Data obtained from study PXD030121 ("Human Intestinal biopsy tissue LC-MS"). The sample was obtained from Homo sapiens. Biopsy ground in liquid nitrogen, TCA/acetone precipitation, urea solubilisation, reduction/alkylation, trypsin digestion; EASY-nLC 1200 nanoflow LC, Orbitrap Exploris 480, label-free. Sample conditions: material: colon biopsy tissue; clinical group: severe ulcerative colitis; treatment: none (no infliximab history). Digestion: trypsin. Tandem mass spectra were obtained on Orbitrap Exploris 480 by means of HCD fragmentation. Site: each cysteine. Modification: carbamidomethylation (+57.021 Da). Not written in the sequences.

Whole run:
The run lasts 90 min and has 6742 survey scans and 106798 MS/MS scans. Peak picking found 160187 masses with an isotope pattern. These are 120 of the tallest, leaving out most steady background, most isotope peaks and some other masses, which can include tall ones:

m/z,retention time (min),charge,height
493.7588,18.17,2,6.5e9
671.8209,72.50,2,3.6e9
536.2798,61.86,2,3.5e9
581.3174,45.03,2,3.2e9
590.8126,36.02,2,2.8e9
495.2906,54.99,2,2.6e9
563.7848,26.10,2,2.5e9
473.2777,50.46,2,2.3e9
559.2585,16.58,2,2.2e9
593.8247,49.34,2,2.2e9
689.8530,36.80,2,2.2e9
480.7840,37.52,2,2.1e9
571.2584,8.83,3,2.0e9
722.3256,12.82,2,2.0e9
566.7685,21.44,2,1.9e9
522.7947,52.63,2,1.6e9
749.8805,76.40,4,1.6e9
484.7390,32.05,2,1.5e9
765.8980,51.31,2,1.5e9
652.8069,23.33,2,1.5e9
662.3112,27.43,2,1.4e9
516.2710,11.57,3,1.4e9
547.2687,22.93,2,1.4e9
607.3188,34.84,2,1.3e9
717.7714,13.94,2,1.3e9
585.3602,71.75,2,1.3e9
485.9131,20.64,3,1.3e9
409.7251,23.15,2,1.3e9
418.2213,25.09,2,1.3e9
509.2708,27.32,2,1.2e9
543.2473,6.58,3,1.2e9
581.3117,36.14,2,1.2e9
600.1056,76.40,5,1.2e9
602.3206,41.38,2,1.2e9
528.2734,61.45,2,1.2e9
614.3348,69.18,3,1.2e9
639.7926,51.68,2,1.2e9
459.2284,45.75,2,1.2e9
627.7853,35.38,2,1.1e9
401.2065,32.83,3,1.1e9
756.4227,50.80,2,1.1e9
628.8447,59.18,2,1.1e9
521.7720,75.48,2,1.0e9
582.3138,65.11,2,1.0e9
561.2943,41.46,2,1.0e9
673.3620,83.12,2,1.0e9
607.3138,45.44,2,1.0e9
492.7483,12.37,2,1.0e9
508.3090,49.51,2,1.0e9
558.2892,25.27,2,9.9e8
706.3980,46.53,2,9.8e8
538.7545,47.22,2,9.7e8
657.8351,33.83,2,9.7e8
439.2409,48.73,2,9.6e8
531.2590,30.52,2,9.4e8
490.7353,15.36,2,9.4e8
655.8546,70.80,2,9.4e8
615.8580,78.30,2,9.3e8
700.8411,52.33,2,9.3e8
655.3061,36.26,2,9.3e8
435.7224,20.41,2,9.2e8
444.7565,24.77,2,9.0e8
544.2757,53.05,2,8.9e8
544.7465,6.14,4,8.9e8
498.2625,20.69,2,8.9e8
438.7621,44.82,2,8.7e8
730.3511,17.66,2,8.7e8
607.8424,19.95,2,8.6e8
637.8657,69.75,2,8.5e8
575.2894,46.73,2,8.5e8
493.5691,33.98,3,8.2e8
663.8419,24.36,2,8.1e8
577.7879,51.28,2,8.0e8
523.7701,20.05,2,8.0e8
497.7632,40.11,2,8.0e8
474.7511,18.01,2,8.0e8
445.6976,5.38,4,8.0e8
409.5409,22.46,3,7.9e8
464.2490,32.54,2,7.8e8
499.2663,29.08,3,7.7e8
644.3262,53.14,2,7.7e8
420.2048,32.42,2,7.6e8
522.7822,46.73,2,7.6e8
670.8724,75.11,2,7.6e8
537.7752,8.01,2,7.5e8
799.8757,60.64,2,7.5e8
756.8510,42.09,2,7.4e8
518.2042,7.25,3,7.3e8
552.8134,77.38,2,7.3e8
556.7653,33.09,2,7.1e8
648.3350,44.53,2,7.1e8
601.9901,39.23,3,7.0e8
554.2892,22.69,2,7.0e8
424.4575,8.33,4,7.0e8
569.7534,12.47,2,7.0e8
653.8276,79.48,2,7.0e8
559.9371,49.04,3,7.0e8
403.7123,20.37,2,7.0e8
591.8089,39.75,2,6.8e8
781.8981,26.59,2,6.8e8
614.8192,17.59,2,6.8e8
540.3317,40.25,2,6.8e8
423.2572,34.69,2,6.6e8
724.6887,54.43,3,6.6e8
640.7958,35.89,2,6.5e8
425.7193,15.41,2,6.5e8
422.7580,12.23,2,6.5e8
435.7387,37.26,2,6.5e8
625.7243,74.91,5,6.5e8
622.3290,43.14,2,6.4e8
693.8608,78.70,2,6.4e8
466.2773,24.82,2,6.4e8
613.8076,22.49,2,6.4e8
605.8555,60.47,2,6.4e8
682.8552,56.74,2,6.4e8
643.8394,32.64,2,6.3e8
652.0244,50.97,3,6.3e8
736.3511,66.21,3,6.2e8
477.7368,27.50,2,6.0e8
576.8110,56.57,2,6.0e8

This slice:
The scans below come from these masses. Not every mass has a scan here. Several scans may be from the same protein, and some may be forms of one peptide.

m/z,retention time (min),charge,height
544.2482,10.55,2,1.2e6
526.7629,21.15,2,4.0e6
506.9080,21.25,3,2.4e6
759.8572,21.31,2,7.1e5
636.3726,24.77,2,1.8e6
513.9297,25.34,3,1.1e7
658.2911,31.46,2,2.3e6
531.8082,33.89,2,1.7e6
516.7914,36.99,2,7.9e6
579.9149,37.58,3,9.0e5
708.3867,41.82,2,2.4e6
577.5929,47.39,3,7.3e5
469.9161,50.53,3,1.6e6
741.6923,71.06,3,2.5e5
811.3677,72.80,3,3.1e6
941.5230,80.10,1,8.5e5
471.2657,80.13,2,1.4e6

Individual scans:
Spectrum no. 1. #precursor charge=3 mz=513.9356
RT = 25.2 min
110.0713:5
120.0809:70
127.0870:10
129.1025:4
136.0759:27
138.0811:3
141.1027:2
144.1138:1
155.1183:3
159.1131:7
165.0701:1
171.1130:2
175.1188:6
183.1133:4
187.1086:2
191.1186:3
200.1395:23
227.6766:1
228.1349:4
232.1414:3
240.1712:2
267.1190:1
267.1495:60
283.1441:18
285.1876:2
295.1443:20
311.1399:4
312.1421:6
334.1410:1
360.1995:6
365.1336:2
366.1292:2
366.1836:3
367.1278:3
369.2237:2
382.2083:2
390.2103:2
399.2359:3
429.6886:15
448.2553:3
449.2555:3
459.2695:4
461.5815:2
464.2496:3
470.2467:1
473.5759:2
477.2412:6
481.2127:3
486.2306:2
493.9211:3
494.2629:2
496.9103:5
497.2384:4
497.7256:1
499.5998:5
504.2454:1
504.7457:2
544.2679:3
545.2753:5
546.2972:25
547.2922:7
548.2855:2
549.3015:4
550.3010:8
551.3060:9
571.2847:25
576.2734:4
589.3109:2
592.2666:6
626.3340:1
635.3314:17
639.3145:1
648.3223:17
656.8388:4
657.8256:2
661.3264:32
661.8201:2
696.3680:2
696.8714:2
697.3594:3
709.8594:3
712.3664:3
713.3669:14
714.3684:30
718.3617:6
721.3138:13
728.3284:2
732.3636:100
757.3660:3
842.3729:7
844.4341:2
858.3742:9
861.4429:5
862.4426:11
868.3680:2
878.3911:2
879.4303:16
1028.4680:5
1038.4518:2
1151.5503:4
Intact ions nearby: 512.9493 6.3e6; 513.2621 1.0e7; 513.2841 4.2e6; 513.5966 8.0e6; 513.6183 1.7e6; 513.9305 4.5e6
Potential peptides:
1. NLK[+43.0058]LGIHEDSTNR (0.90)
From: Heat shock protein HSP 90-beta (HSP90AB1, P08238)
Identified fragments: 175.1188 y1, 390.2103 y3, 477.2412 y4, 592.2666 y5, 721.3138 y6, 858.3742 y7, 429.6886 y7++, 486.2306 y8++, 1028.4680 y9, 571.2847 y10++, 656.8388 y11++, 228.1349 b2, 399.2359 b3, 648.3223 y11-NH3++, 382.2083 b3-NH3, 191.1186 b3-H2O++, 200.1395 a2, 110.0713 immonium H

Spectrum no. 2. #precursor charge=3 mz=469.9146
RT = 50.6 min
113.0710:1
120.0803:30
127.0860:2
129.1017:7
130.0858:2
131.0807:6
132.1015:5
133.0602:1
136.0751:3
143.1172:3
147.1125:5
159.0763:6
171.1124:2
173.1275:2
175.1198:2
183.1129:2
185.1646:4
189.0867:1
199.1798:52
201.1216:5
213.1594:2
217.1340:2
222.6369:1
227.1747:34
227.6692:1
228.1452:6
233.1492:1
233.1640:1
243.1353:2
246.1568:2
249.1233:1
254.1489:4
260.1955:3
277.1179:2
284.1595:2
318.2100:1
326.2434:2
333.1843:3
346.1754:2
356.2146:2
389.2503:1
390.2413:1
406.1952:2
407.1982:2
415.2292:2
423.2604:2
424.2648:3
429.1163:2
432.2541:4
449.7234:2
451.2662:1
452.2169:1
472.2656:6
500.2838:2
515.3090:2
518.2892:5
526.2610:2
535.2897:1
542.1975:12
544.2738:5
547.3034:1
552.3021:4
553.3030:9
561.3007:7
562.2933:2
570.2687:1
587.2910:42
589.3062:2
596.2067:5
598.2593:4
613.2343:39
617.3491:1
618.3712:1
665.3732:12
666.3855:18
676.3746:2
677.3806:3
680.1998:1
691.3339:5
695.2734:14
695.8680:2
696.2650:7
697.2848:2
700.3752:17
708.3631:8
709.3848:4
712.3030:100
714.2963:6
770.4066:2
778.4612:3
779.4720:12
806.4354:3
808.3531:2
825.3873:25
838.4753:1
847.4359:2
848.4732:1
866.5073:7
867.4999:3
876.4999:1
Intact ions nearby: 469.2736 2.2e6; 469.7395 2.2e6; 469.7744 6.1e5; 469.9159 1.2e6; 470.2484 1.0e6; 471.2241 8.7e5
Potential peptides:
1. RAPFDLFENK[+43.0058]K (0.90)
From: Heat shock protein HSP 90-beta (HSP90AB1, P08238) (or a close relative)
Identified fragments: 147.1125 y1, 318.2100 y2, 432.2541 y3, 561.3007 y4, 708.3631 y5, 228.1452 b2, 472.2656 b4, 587.2910 b5, 700.3752 b6, 847.4359 b7, 129.1017 y1-H2O, 130.0858 y1-NH3, 415.2292 y3-NH3, 544.2738 y4-NH3, 691.3339 y5-NH3, 346.1754 y5-NH3++, 570.2687 b5-NH3, 120.0803 immonium F

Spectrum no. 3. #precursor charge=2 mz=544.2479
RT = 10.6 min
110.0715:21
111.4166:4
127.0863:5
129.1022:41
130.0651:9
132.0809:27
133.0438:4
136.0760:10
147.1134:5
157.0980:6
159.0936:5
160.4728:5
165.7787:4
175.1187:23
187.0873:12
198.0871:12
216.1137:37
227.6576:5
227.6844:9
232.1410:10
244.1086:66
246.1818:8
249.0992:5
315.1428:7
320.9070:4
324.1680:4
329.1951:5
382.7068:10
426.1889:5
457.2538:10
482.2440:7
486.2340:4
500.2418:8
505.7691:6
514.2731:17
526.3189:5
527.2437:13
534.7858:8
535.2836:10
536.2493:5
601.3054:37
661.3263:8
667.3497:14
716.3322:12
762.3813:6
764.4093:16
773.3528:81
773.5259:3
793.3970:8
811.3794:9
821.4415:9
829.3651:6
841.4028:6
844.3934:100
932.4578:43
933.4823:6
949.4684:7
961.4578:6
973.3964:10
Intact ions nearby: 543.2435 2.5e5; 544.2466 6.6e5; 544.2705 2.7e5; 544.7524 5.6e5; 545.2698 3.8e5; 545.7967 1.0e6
Potential peptides:
1. GWAGDSGPQGR (0.99)
From: Collagen alpha-2(IV) chain (COL4A2, P08572)
Identified fragments: 175.1187 y1, 232.1410 y2, 457.2538 y4, 514.2731 y5, 601.3054 y6, 716.3322 y7, 773.3528 y8, 844.3934 y9, 244.1086 b2, 315.1428 b3, 216.1137 a2, 159.0936 immonium W

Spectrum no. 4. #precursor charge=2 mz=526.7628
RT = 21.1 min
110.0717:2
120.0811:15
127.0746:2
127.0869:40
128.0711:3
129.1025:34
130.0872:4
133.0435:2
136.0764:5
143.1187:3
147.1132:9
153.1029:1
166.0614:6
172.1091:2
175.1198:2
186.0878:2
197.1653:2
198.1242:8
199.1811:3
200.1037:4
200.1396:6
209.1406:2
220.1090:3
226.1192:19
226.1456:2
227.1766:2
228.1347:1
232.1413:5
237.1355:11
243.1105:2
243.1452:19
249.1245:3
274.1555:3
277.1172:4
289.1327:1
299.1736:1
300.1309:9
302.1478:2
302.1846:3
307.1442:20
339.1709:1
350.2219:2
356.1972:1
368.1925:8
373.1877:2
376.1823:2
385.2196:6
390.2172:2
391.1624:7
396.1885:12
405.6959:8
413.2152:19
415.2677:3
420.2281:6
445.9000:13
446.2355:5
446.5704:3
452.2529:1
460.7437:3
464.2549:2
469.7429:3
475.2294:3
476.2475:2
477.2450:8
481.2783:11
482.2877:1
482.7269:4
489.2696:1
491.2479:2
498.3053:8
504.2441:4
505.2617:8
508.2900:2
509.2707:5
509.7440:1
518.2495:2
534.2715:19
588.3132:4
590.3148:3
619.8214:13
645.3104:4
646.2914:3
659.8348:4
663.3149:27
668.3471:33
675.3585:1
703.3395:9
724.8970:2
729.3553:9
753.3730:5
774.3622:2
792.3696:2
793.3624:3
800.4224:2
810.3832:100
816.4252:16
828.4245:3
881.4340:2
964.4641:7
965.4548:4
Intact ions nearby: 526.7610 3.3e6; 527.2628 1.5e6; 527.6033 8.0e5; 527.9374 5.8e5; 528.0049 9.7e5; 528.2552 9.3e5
Potential peptides:
1. AK[+43.0058]FENLCK (0.90)
From: Heat shock protein HSP 90-beta (HSP90AB1, P08238) (or a close relative)
Identified fragments: 147.1132 y1, 307.1442 y2, 420.2281 y3, 534.2715 y4, 663.3149 y5, 810.3832 y6, 405.6959 y6++, 491.2479 y7++, 243.1452 b2, 390.2172 b3, 129.1025 y1-H2O, 130.0872 y1-NH3, 289.1327 y2-H2O, 645.3104 y5-H2O, 646.2914 y5-NH3, 792.3696 y6-H2O, 793.3624 y6-NH3, 964.4641 y7-NH3, 226.1192 b2-NH3, 373.1877 b3-NH3, 729.3553 b6-NH3, 518.2495 precursor-NH3++, 200.1396 internal NL-CO, 228.1347 internal NL, 249.1245 internal FE-CO, 277.1172 internal FE, 391.1624 internal FEN, 504.2441 internal FENL, 120.0811 immonium F, 133.0435 immonium C(cam)

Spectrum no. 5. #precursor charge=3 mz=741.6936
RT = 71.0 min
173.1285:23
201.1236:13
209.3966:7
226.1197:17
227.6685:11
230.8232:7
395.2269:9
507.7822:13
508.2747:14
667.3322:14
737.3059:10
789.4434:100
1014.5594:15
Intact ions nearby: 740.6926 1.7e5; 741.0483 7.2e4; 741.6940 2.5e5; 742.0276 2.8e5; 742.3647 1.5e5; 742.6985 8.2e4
Potential peptides:
1. TVTFQCEATGNPQPAIFWR (0.60)
2. something unlisted (0.40)
From: Roundabout homolog 1 (ROBO1, Q9Y6N7), if the peptide is right
Identified fragments: 508.2747 y3, 789.4434 y6, 395.2269 y6++, 1014.5594 y8, 507.7822 y8++, 201.1236 b2, 173.1285 a2, 226.1197 internal PQ

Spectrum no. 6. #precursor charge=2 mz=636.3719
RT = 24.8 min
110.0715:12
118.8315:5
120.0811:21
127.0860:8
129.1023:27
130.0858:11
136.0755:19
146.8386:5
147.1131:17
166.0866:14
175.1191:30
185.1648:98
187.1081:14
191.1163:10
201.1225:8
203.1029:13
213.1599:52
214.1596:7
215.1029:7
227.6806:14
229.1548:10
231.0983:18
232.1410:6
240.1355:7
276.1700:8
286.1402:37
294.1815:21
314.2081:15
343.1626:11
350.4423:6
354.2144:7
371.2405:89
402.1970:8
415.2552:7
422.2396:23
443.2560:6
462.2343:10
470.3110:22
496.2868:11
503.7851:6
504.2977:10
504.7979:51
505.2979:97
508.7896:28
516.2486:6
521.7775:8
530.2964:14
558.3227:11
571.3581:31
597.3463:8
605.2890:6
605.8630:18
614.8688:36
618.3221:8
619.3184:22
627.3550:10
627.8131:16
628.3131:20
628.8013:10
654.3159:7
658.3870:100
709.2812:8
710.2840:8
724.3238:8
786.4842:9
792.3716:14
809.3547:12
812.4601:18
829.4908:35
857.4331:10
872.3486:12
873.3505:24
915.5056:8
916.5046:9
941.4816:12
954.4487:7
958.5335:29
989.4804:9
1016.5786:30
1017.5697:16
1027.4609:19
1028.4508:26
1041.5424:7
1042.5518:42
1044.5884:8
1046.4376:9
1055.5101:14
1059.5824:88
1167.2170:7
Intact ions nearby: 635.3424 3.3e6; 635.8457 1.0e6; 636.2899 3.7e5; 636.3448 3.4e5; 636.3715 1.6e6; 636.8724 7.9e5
Potential peptides:
1. IVTEK[+43.0058]STVPVR (0.90)
From: UDP-glucose 6-dehydrogenase (UGDH, O60701)
Identified fragments: 175.1191 y1, 371.2405 y3, 470.3110 y4, 571.3581 y5, 658.3870 y6, 829.4908 y7, 958.5335 y8, 1059.5824 y9, 530.2964 y9++, 213.1599 b2, 314.2081 b3, 443.2560 b4, 354.2144 y3-NH3, 812.4601 y7-NH3, 1042.5518 y9-NH3, 521.7775 y9-NH3++, 185.1648 a2, 415.2552 a4, 201.1225 internal VT, 203.1029 internal TE-CO, 231.0983 internal TE, 402.1970 internal TEK[+43.0058]

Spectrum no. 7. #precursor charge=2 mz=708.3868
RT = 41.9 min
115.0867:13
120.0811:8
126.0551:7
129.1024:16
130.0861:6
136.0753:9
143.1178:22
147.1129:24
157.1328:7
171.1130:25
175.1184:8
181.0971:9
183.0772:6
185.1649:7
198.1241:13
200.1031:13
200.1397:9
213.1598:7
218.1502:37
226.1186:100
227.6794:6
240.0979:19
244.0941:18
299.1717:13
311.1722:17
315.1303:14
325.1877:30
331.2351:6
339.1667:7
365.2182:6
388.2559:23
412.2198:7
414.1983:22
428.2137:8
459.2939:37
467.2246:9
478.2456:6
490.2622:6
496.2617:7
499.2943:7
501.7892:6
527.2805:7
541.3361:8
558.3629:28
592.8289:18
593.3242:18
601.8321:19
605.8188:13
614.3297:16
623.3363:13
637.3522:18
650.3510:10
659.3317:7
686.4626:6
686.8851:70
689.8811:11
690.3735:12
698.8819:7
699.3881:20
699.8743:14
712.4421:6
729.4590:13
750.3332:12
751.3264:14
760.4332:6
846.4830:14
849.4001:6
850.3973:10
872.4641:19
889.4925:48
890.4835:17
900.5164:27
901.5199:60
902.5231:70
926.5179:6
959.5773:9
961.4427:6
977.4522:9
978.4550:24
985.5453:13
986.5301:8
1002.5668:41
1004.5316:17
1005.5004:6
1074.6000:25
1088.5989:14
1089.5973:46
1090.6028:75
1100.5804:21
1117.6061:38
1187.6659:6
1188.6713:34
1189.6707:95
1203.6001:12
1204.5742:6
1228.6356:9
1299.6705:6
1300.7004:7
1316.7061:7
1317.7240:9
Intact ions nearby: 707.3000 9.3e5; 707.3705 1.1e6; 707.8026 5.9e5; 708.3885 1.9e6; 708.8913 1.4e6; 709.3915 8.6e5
Potential peptides:
1. VAQDLCK[+43.0058]VAGIAK (0.90)
From: Electron transfer flavoprotein subunit alpha, mitochondrial (ETFA, P13804)
Identified fragments: 147.1129 y1, 218.1502 y2, 331.2351 y3, 388.2559 y4, 459.2939 y5, 558.3629 y6, 729.4590 y7, 889.4925 y8, 501.7892 y9++, 1117.6061 y10, 623.3363 y11++, 1316.7061 y12, 171.1130 b2, 299.1717 b3, 414.1983 b4, 527.2805 b5, 129.1024 y1-H2O, 130.0861 y1-NH3, 200.1397 y2-H2O, 541.3361 y6-NH3, 712.4421 y7-NH3, 872.4641 y8-NH3, 985.5453 y9-NH3, 1100.5804 y10-NH3, 1228.6356 y11-NH3, 614.3297 y11-H2O++, 1299.6705 y12-NH3, 143.1178 a2, 699.3881 precursor-H2O++, 699.8743 precursor-NH3++, 315.1303 internal AQD, 428.2137 internal AQDL

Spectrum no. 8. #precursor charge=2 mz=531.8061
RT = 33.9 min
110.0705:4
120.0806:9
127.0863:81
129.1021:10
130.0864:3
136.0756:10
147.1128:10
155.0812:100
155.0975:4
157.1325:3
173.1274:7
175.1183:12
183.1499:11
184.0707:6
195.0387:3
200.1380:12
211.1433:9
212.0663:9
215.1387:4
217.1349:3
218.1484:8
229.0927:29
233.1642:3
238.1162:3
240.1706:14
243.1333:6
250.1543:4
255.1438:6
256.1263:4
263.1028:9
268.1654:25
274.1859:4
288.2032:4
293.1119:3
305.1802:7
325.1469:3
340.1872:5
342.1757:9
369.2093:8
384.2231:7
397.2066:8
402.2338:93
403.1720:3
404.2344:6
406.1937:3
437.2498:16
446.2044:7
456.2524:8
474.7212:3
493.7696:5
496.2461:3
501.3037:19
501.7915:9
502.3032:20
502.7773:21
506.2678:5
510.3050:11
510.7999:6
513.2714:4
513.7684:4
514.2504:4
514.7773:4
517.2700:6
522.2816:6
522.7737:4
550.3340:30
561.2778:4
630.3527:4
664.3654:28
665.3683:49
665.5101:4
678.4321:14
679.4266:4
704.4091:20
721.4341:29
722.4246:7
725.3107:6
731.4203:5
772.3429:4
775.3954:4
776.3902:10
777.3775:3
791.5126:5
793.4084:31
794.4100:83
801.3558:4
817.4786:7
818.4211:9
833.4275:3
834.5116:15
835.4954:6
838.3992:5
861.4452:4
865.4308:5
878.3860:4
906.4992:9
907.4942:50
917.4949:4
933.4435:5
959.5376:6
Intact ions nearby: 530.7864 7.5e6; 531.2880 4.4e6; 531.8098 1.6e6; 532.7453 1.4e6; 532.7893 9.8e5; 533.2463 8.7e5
Potential peptides:
1. NNIK[+43.0058]LYVR (0.90)
From: Heat shock protein HSP 90-beta (HSP90AB1, P08238) (or a close relative)
Identified fragments: 175.1183 y1, 274.1859 y2, 437.2498 y3, 550.3340 y4, 721.4341 y5, 834.5116 y6, 229.0927 b2, 342.1757 b3, 513.2714 b4, 704.4091 y5-NH3, 212.0663 b2-NH3, 325.1469 b3-NH3, 496.2461 b4-NH3, 136.0756 immonium Y

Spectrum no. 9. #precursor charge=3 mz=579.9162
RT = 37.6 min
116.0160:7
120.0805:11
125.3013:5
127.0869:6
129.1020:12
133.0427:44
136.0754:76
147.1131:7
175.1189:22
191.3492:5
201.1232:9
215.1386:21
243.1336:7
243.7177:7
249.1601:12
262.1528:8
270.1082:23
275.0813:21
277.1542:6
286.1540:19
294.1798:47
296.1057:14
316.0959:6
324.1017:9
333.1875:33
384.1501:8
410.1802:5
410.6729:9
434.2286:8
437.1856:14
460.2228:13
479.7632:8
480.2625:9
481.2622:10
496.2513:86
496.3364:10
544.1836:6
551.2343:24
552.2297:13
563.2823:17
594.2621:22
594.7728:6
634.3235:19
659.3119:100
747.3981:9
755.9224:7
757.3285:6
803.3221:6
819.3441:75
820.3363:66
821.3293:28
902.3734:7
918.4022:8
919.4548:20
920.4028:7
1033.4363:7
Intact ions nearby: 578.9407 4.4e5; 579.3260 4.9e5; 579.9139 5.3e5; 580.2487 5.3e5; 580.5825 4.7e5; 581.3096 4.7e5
Potential peptides:
1. LYCNPGDVCYYASR (0.99)
From: Collagen alpha-2(IV) chain (COL4A2, P08572)
Identified fragments: 175.1189 y1, 262.1528 y2, 333.1875 y3, 496.2513 y4, 659.3119 y5, 819.3441 y6, 410.1802 y6++, 918.4022 y7, 1033.4363 y8, 594.2621 y10++, 277.1542 b2, 437.1856 b3, 551.2343 b4, 820.3363 b7, 902.3734 b8-NH3, 249.1601 a2, 270.1082 internal PGD, 275.0813 internal CN, 296.1057 internal YC-CO, 324.1017 internal YC, 384.1501 internal NPGD, 133.0427 immonium C(cam), 136.0754 immonium Y

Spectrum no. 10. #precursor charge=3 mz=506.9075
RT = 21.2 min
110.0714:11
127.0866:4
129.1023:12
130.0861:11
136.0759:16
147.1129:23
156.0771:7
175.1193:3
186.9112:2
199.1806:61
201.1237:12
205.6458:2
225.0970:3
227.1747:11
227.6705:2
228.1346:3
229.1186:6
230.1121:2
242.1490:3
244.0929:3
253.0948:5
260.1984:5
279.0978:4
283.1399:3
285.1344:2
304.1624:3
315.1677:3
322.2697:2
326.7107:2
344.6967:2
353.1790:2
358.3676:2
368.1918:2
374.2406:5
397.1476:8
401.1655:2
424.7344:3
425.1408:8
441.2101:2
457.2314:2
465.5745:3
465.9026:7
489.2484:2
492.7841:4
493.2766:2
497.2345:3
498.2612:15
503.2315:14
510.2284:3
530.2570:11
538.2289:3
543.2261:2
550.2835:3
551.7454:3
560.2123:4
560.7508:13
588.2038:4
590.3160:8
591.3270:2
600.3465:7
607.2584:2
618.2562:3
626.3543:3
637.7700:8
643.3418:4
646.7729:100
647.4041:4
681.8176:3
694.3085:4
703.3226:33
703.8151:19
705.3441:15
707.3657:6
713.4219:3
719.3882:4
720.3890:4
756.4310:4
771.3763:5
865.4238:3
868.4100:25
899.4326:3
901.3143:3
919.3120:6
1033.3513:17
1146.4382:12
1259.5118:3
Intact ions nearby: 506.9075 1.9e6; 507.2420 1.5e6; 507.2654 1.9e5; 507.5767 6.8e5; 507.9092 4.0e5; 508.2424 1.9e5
Potential peptides:
1. LIGDDHYDSENIK (0.99)
From: Spectrin alpha chain, erythrocytic 1 (SPTA1, P02549)
Identified fragments: 147.1129 y1, 260.1984 y2, 374.2406 y3, 590.3160 y5, 705.3441 y6, 353.1790 y6++, 868.4100 y7, 503.2315 y8++, 560.7508 y9++, 618.2562 y10++, 646.7729 y11++, 703.3226 y12++, 227.1747 b2, 1259.5118 b11, 129.1023 y1-H2O, 130.0861 y1-NH3, 551.7454 y9-H2O++, 637.7700 y11-H2O++, 694.3085 y12-H2O++, 199.1806 a2, 225.0970 internal DH-CO, 228.1346 internal NI, 244.0929 internal EN, 253.0948 internal DH, 279.0978 internal YD, 401.1655 internal IGDD, 425.1408 internal GDDH, 110.0714 immonium H, 136.0759 immonium Y

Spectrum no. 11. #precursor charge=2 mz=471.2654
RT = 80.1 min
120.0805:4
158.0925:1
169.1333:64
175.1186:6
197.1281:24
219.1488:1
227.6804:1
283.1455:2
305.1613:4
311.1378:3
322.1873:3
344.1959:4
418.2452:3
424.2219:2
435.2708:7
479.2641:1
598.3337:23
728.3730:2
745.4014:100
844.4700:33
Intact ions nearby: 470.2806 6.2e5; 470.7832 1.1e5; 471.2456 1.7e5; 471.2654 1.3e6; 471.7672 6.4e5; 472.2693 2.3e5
Potential peptides:
1. PVFYLFR (0.99)
From: Endoplasmic reticulum resident protein 29 (ERP29, P30040)
Identified fragments: 175.1186 y1, 322.1873 y2, 435.2708 y3, 598.3337 y4, 745.4014 y5, 844.4700 y6, 197.1281 b2, 344.1959 b3, 158.0925 y1-NH3, 305.1613 y2-NH3, 418.2452 y3-NH3, 728.3730 y5-NH3, 169.1333 a2, 283.1455 internal FY-CO, 311.1378 internal FY, 424.2219 internal FYL, 120.0805 immonium F

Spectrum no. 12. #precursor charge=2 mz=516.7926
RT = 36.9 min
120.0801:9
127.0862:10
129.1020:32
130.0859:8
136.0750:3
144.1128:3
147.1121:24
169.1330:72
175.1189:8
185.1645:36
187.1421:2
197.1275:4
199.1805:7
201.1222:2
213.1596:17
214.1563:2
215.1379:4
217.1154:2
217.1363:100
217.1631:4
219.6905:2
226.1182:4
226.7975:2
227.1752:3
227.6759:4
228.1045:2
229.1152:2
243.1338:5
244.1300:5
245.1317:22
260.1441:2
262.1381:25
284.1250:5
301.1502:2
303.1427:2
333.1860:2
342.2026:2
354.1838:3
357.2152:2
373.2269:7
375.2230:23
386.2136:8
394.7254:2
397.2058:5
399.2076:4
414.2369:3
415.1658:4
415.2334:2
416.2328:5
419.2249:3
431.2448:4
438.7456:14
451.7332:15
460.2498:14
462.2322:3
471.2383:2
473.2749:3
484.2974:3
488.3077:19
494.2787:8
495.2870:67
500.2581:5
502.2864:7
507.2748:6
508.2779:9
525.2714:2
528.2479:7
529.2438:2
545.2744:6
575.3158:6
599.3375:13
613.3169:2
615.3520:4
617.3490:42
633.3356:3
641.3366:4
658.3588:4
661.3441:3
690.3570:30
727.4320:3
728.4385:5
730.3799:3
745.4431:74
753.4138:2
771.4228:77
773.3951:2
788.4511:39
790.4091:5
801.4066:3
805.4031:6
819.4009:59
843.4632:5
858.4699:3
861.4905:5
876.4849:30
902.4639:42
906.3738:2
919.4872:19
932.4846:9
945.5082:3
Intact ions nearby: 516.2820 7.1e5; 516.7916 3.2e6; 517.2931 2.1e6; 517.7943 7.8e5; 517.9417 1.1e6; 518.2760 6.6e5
Potential peptides:
1. LMK[+43.0058]EILDK (0.90)
From: Heat shock protein HSP 90-beta (HSP90AB1, P08238) (or a close relative)
Identified fragments: 147.1121 y1, 262.1381 y2, 375.2230 y3, 488.3077 y4, 617.3490 y5, 788.4511 y6, 394.7254 y6++, 919.4872 y7, 460.2498 y7++, 245.1317 b2, 416.2328 b3, 545.2744 b4, 658.3588 b5, 129.1020 y1-H2O, 130.0859 y1-NH3, 244.1300 y2-H2O, 357.2152 y3-H2O, 599.3375 y5-H2O, 771.4228 y6-NH3, 386.2136 y6-NH3++, 902.4639 y7-NH3, 451.7332 y7-NH3++, 399.2076 b3-NH3, 528.2479 b4-NH3, 641.3366 b5-NH3, 217.1363 a2, 508.2779 precursor-NH3++, 199.1805 internal IL-CO, 215.1379 internal EI-CO, 227.1752 internal IL, 243.1338 internal EI, 301.1502 internal K[+43.0058]E, 342.2026 internal ILD, 414.2369 internal K[+43.0058]EI

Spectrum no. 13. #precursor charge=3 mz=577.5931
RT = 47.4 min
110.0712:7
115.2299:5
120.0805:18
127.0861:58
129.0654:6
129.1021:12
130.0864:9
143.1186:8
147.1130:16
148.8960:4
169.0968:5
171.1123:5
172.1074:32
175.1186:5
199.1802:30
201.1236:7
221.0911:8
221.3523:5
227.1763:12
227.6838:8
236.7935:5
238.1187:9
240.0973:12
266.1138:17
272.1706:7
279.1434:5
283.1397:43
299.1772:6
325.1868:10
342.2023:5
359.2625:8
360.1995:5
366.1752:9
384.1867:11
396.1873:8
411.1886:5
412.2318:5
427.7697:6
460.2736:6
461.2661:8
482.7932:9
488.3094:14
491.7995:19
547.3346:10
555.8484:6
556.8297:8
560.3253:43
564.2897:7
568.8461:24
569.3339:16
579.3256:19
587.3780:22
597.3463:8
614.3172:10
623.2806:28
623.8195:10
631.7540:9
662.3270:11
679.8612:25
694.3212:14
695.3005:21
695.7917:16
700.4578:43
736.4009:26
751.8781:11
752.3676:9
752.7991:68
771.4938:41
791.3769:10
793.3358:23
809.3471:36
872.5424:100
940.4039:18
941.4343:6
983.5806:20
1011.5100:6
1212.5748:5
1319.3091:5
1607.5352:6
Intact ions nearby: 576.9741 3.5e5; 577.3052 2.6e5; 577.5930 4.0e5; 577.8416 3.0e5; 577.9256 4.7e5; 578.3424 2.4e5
Potential peptides:
1. ILDQGEDFPASEMTR with a sodium ion in place of a proton (+21.982 Da) (unlocalised) (0.90)
From: Endoplasmic reticulum resident protein 29 (ERP29, P30040)
Identified fragments: 175.1186 y1, 623.2806 y5, 694.3212 y6, 791.3769 y7, 396.1873 y7++, 695.3005 y12++, 752.7991 y13++, 809.3471 y14++, 227.1763 b2, 342.2023 b3, 793.3358 b7, 940.4039 b8, 199.1802 a2, 120.0805 immonium F

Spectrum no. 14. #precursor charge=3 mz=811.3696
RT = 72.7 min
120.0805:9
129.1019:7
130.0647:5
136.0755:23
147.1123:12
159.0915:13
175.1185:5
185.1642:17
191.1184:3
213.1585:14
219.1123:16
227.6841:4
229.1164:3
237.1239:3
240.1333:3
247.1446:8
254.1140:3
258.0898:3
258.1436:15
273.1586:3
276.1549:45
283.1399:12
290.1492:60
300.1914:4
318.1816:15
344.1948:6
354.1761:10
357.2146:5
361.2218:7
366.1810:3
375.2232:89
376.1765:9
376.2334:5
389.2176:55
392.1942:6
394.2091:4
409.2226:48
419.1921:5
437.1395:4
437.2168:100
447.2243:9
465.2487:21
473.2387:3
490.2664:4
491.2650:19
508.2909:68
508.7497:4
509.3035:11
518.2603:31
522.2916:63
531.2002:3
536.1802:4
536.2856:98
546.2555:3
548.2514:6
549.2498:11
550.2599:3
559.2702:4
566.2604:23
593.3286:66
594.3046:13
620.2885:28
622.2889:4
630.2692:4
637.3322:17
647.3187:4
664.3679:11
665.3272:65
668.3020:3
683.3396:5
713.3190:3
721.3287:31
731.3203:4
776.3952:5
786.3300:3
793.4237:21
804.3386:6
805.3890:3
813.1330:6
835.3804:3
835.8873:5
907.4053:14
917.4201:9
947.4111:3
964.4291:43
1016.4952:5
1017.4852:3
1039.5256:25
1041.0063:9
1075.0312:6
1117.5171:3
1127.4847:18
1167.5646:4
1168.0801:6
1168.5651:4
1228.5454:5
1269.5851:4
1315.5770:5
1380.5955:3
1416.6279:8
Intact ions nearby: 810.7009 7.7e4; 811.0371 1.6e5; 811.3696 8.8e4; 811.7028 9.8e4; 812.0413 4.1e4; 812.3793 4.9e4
Potential peptides:
1. LVSSPCCIVTSTYGWTANMER (0.99)
From: Heat shock protein HSP 90-beta (HSP90AB1, P08238)
Identified fragments: 175.1185 y1, 549.2498 y4, 620.2885 y5, 721.3287 y6, 907.4053 y7, 964.4291 y8, 1127.4847 y9, 1228.5454 y10, 1315.5770 y11, 1416.6279 y12, 213.1585 b2, 300.1914 b3, 804.3386 b7, 917.4201 b8, 1016.4952 b9, 1117.5171 b10, 947.4111 y8-NH3, 786.3300 b7-H2O, 185.1642 a2, 136.0755 immonium Y, 159.0915 immonium W

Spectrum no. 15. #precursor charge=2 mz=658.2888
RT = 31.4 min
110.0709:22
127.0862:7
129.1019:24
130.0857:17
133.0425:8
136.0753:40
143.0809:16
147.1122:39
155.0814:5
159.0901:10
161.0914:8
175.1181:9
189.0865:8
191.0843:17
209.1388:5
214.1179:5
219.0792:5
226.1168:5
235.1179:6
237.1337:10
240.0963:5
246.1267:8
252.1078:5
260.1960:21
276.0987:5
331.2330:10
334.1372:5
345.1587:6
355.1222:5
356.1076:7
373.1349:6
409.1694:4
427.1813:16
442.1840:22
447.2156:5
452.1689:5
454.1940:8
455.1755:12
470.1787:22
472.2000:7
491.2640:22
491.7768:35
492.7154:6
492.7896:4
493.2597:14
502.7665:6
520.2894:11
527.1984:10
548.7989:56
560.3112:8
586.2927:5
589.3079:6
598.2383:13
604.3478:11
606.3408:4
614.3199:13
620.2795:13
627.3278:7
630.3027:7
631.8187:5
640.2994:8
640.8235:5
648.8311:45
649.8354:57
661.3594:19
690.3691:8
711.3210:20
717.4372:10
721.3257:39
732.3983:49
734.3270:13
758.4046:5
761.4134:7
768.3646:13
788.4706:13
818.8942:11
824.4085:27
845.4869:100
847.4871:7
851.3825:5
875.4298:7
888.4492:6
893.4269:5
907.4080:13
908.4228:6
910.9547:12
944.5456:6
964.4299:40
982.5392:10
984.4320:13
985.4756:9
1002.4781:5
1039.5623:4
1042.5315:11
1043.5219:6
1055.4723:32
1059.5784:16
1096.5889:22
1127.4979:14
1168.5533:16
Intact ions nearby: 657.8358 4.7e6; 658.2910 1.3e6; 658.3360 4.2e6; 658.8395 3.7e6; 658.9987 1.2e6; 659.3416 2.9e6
Against scan 14, the neutral mass is about 1116.52 Da lighter. Shared peaks include that scan's y1, y5, y6, y7, y8 and y9.
Potential peptides:
1. STYGWTANMER (0.90)
From: Heat shock protein HSP 90-beta (HSP90AB1, P08238) (or a close relative)
Identified fragments: 175.1181 y1, 620.2795 y5, 721.3257 y6, 907.4080 y7, 964.4299 y8, 1127.4979 y9, 189.0865 b2, 409.1694 b4, 334.1372 b3-H2O, 161.0914 a2, 136.0753 immonium Y, 159.0901 immonium W
Further peaks fit a co-eluting peptide: QEDVIATANLSR [z=2] - 373.1349 b3, 472.2000 b4, 560.3112 y5, 661.3594 y6, 732.3983 y7, 845.4869 y8, 944.5456 y9, 1059.5784 y10

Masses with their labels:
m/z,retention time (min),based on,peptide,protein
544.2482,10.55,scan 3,GWAGDSGPQGR,COL4A2
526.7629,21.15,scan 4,AK[+43.0058]FENLCK,HSP90AB1 (or a close relative)
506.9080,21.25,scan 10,LIGDDHYDSENIK,SPTA1
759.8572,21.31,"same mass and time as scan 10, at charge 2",LIGDDHYDSENIK,SPTA1
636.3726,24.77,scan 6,IVTEK[+43.0058]STVPVR,UGDH
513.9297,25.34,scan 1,NLK[+43.0058]LGIHEDSTNR,HSP90AB1
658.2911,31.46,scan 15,STYGWTANMER,HSP90AB1 (or a close relative)
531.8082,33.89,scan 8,NNIK[+43.0058]LYVR,HSP90AB1 (or a close relative)
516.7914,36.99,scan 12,LMK[+43.0058]EILDK,HSP90AB1 (or a close relative)
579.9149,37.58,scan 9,LYCNPGDVCYYASR,COL4A2
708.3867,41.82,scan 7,VAQDLCK[+43.0058]VAGIAK,ETFA
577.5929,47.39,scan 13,"ILDQGEDFPASEMTR plus a sodium ion in place of a proton (+21.982 Da), site not determined",ERP29
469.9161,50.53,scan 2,RAPFDLFENK[+43.0058]K,HSP90AB1 (or a close relative)
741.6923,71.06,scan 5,TVTFQCEATGNPQPAIFWR (uncertain),"ROBO1, if the peptide is right"
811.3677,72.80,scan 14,LVSSPCCIVTSTYGWTANMER,HSP90AB1
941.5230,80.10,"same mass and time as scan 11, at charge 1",PVFYLFR,ERP29
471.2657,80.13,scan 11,PVFYLFR,ERP29

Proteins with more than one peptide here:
- Scans 1, 2, 4, 8, 12, 14 and 15: 7 peptides of Heat shock protein HSP 90-beta (HSP90AB1, P08238). These scans cover residues 338-348, 351-358, 436-448, 558-573 and 584-604 of its 724 residues. 5 of the peptides could also come from a close relative.
- Scans 3 and 9: 2 peptides of Collagen alpha-2(IV) chain (COL4A2, P08572). These scans cover residues 1326-1336 and 1547-1560 of its 1712 residues.
- Scans 11 and 13: 2 peptides of Endoplasmic reticulum resident protein 29 (ERP29, P30040). These scans cover residues 116-122 and 209-223 of its 261 residues.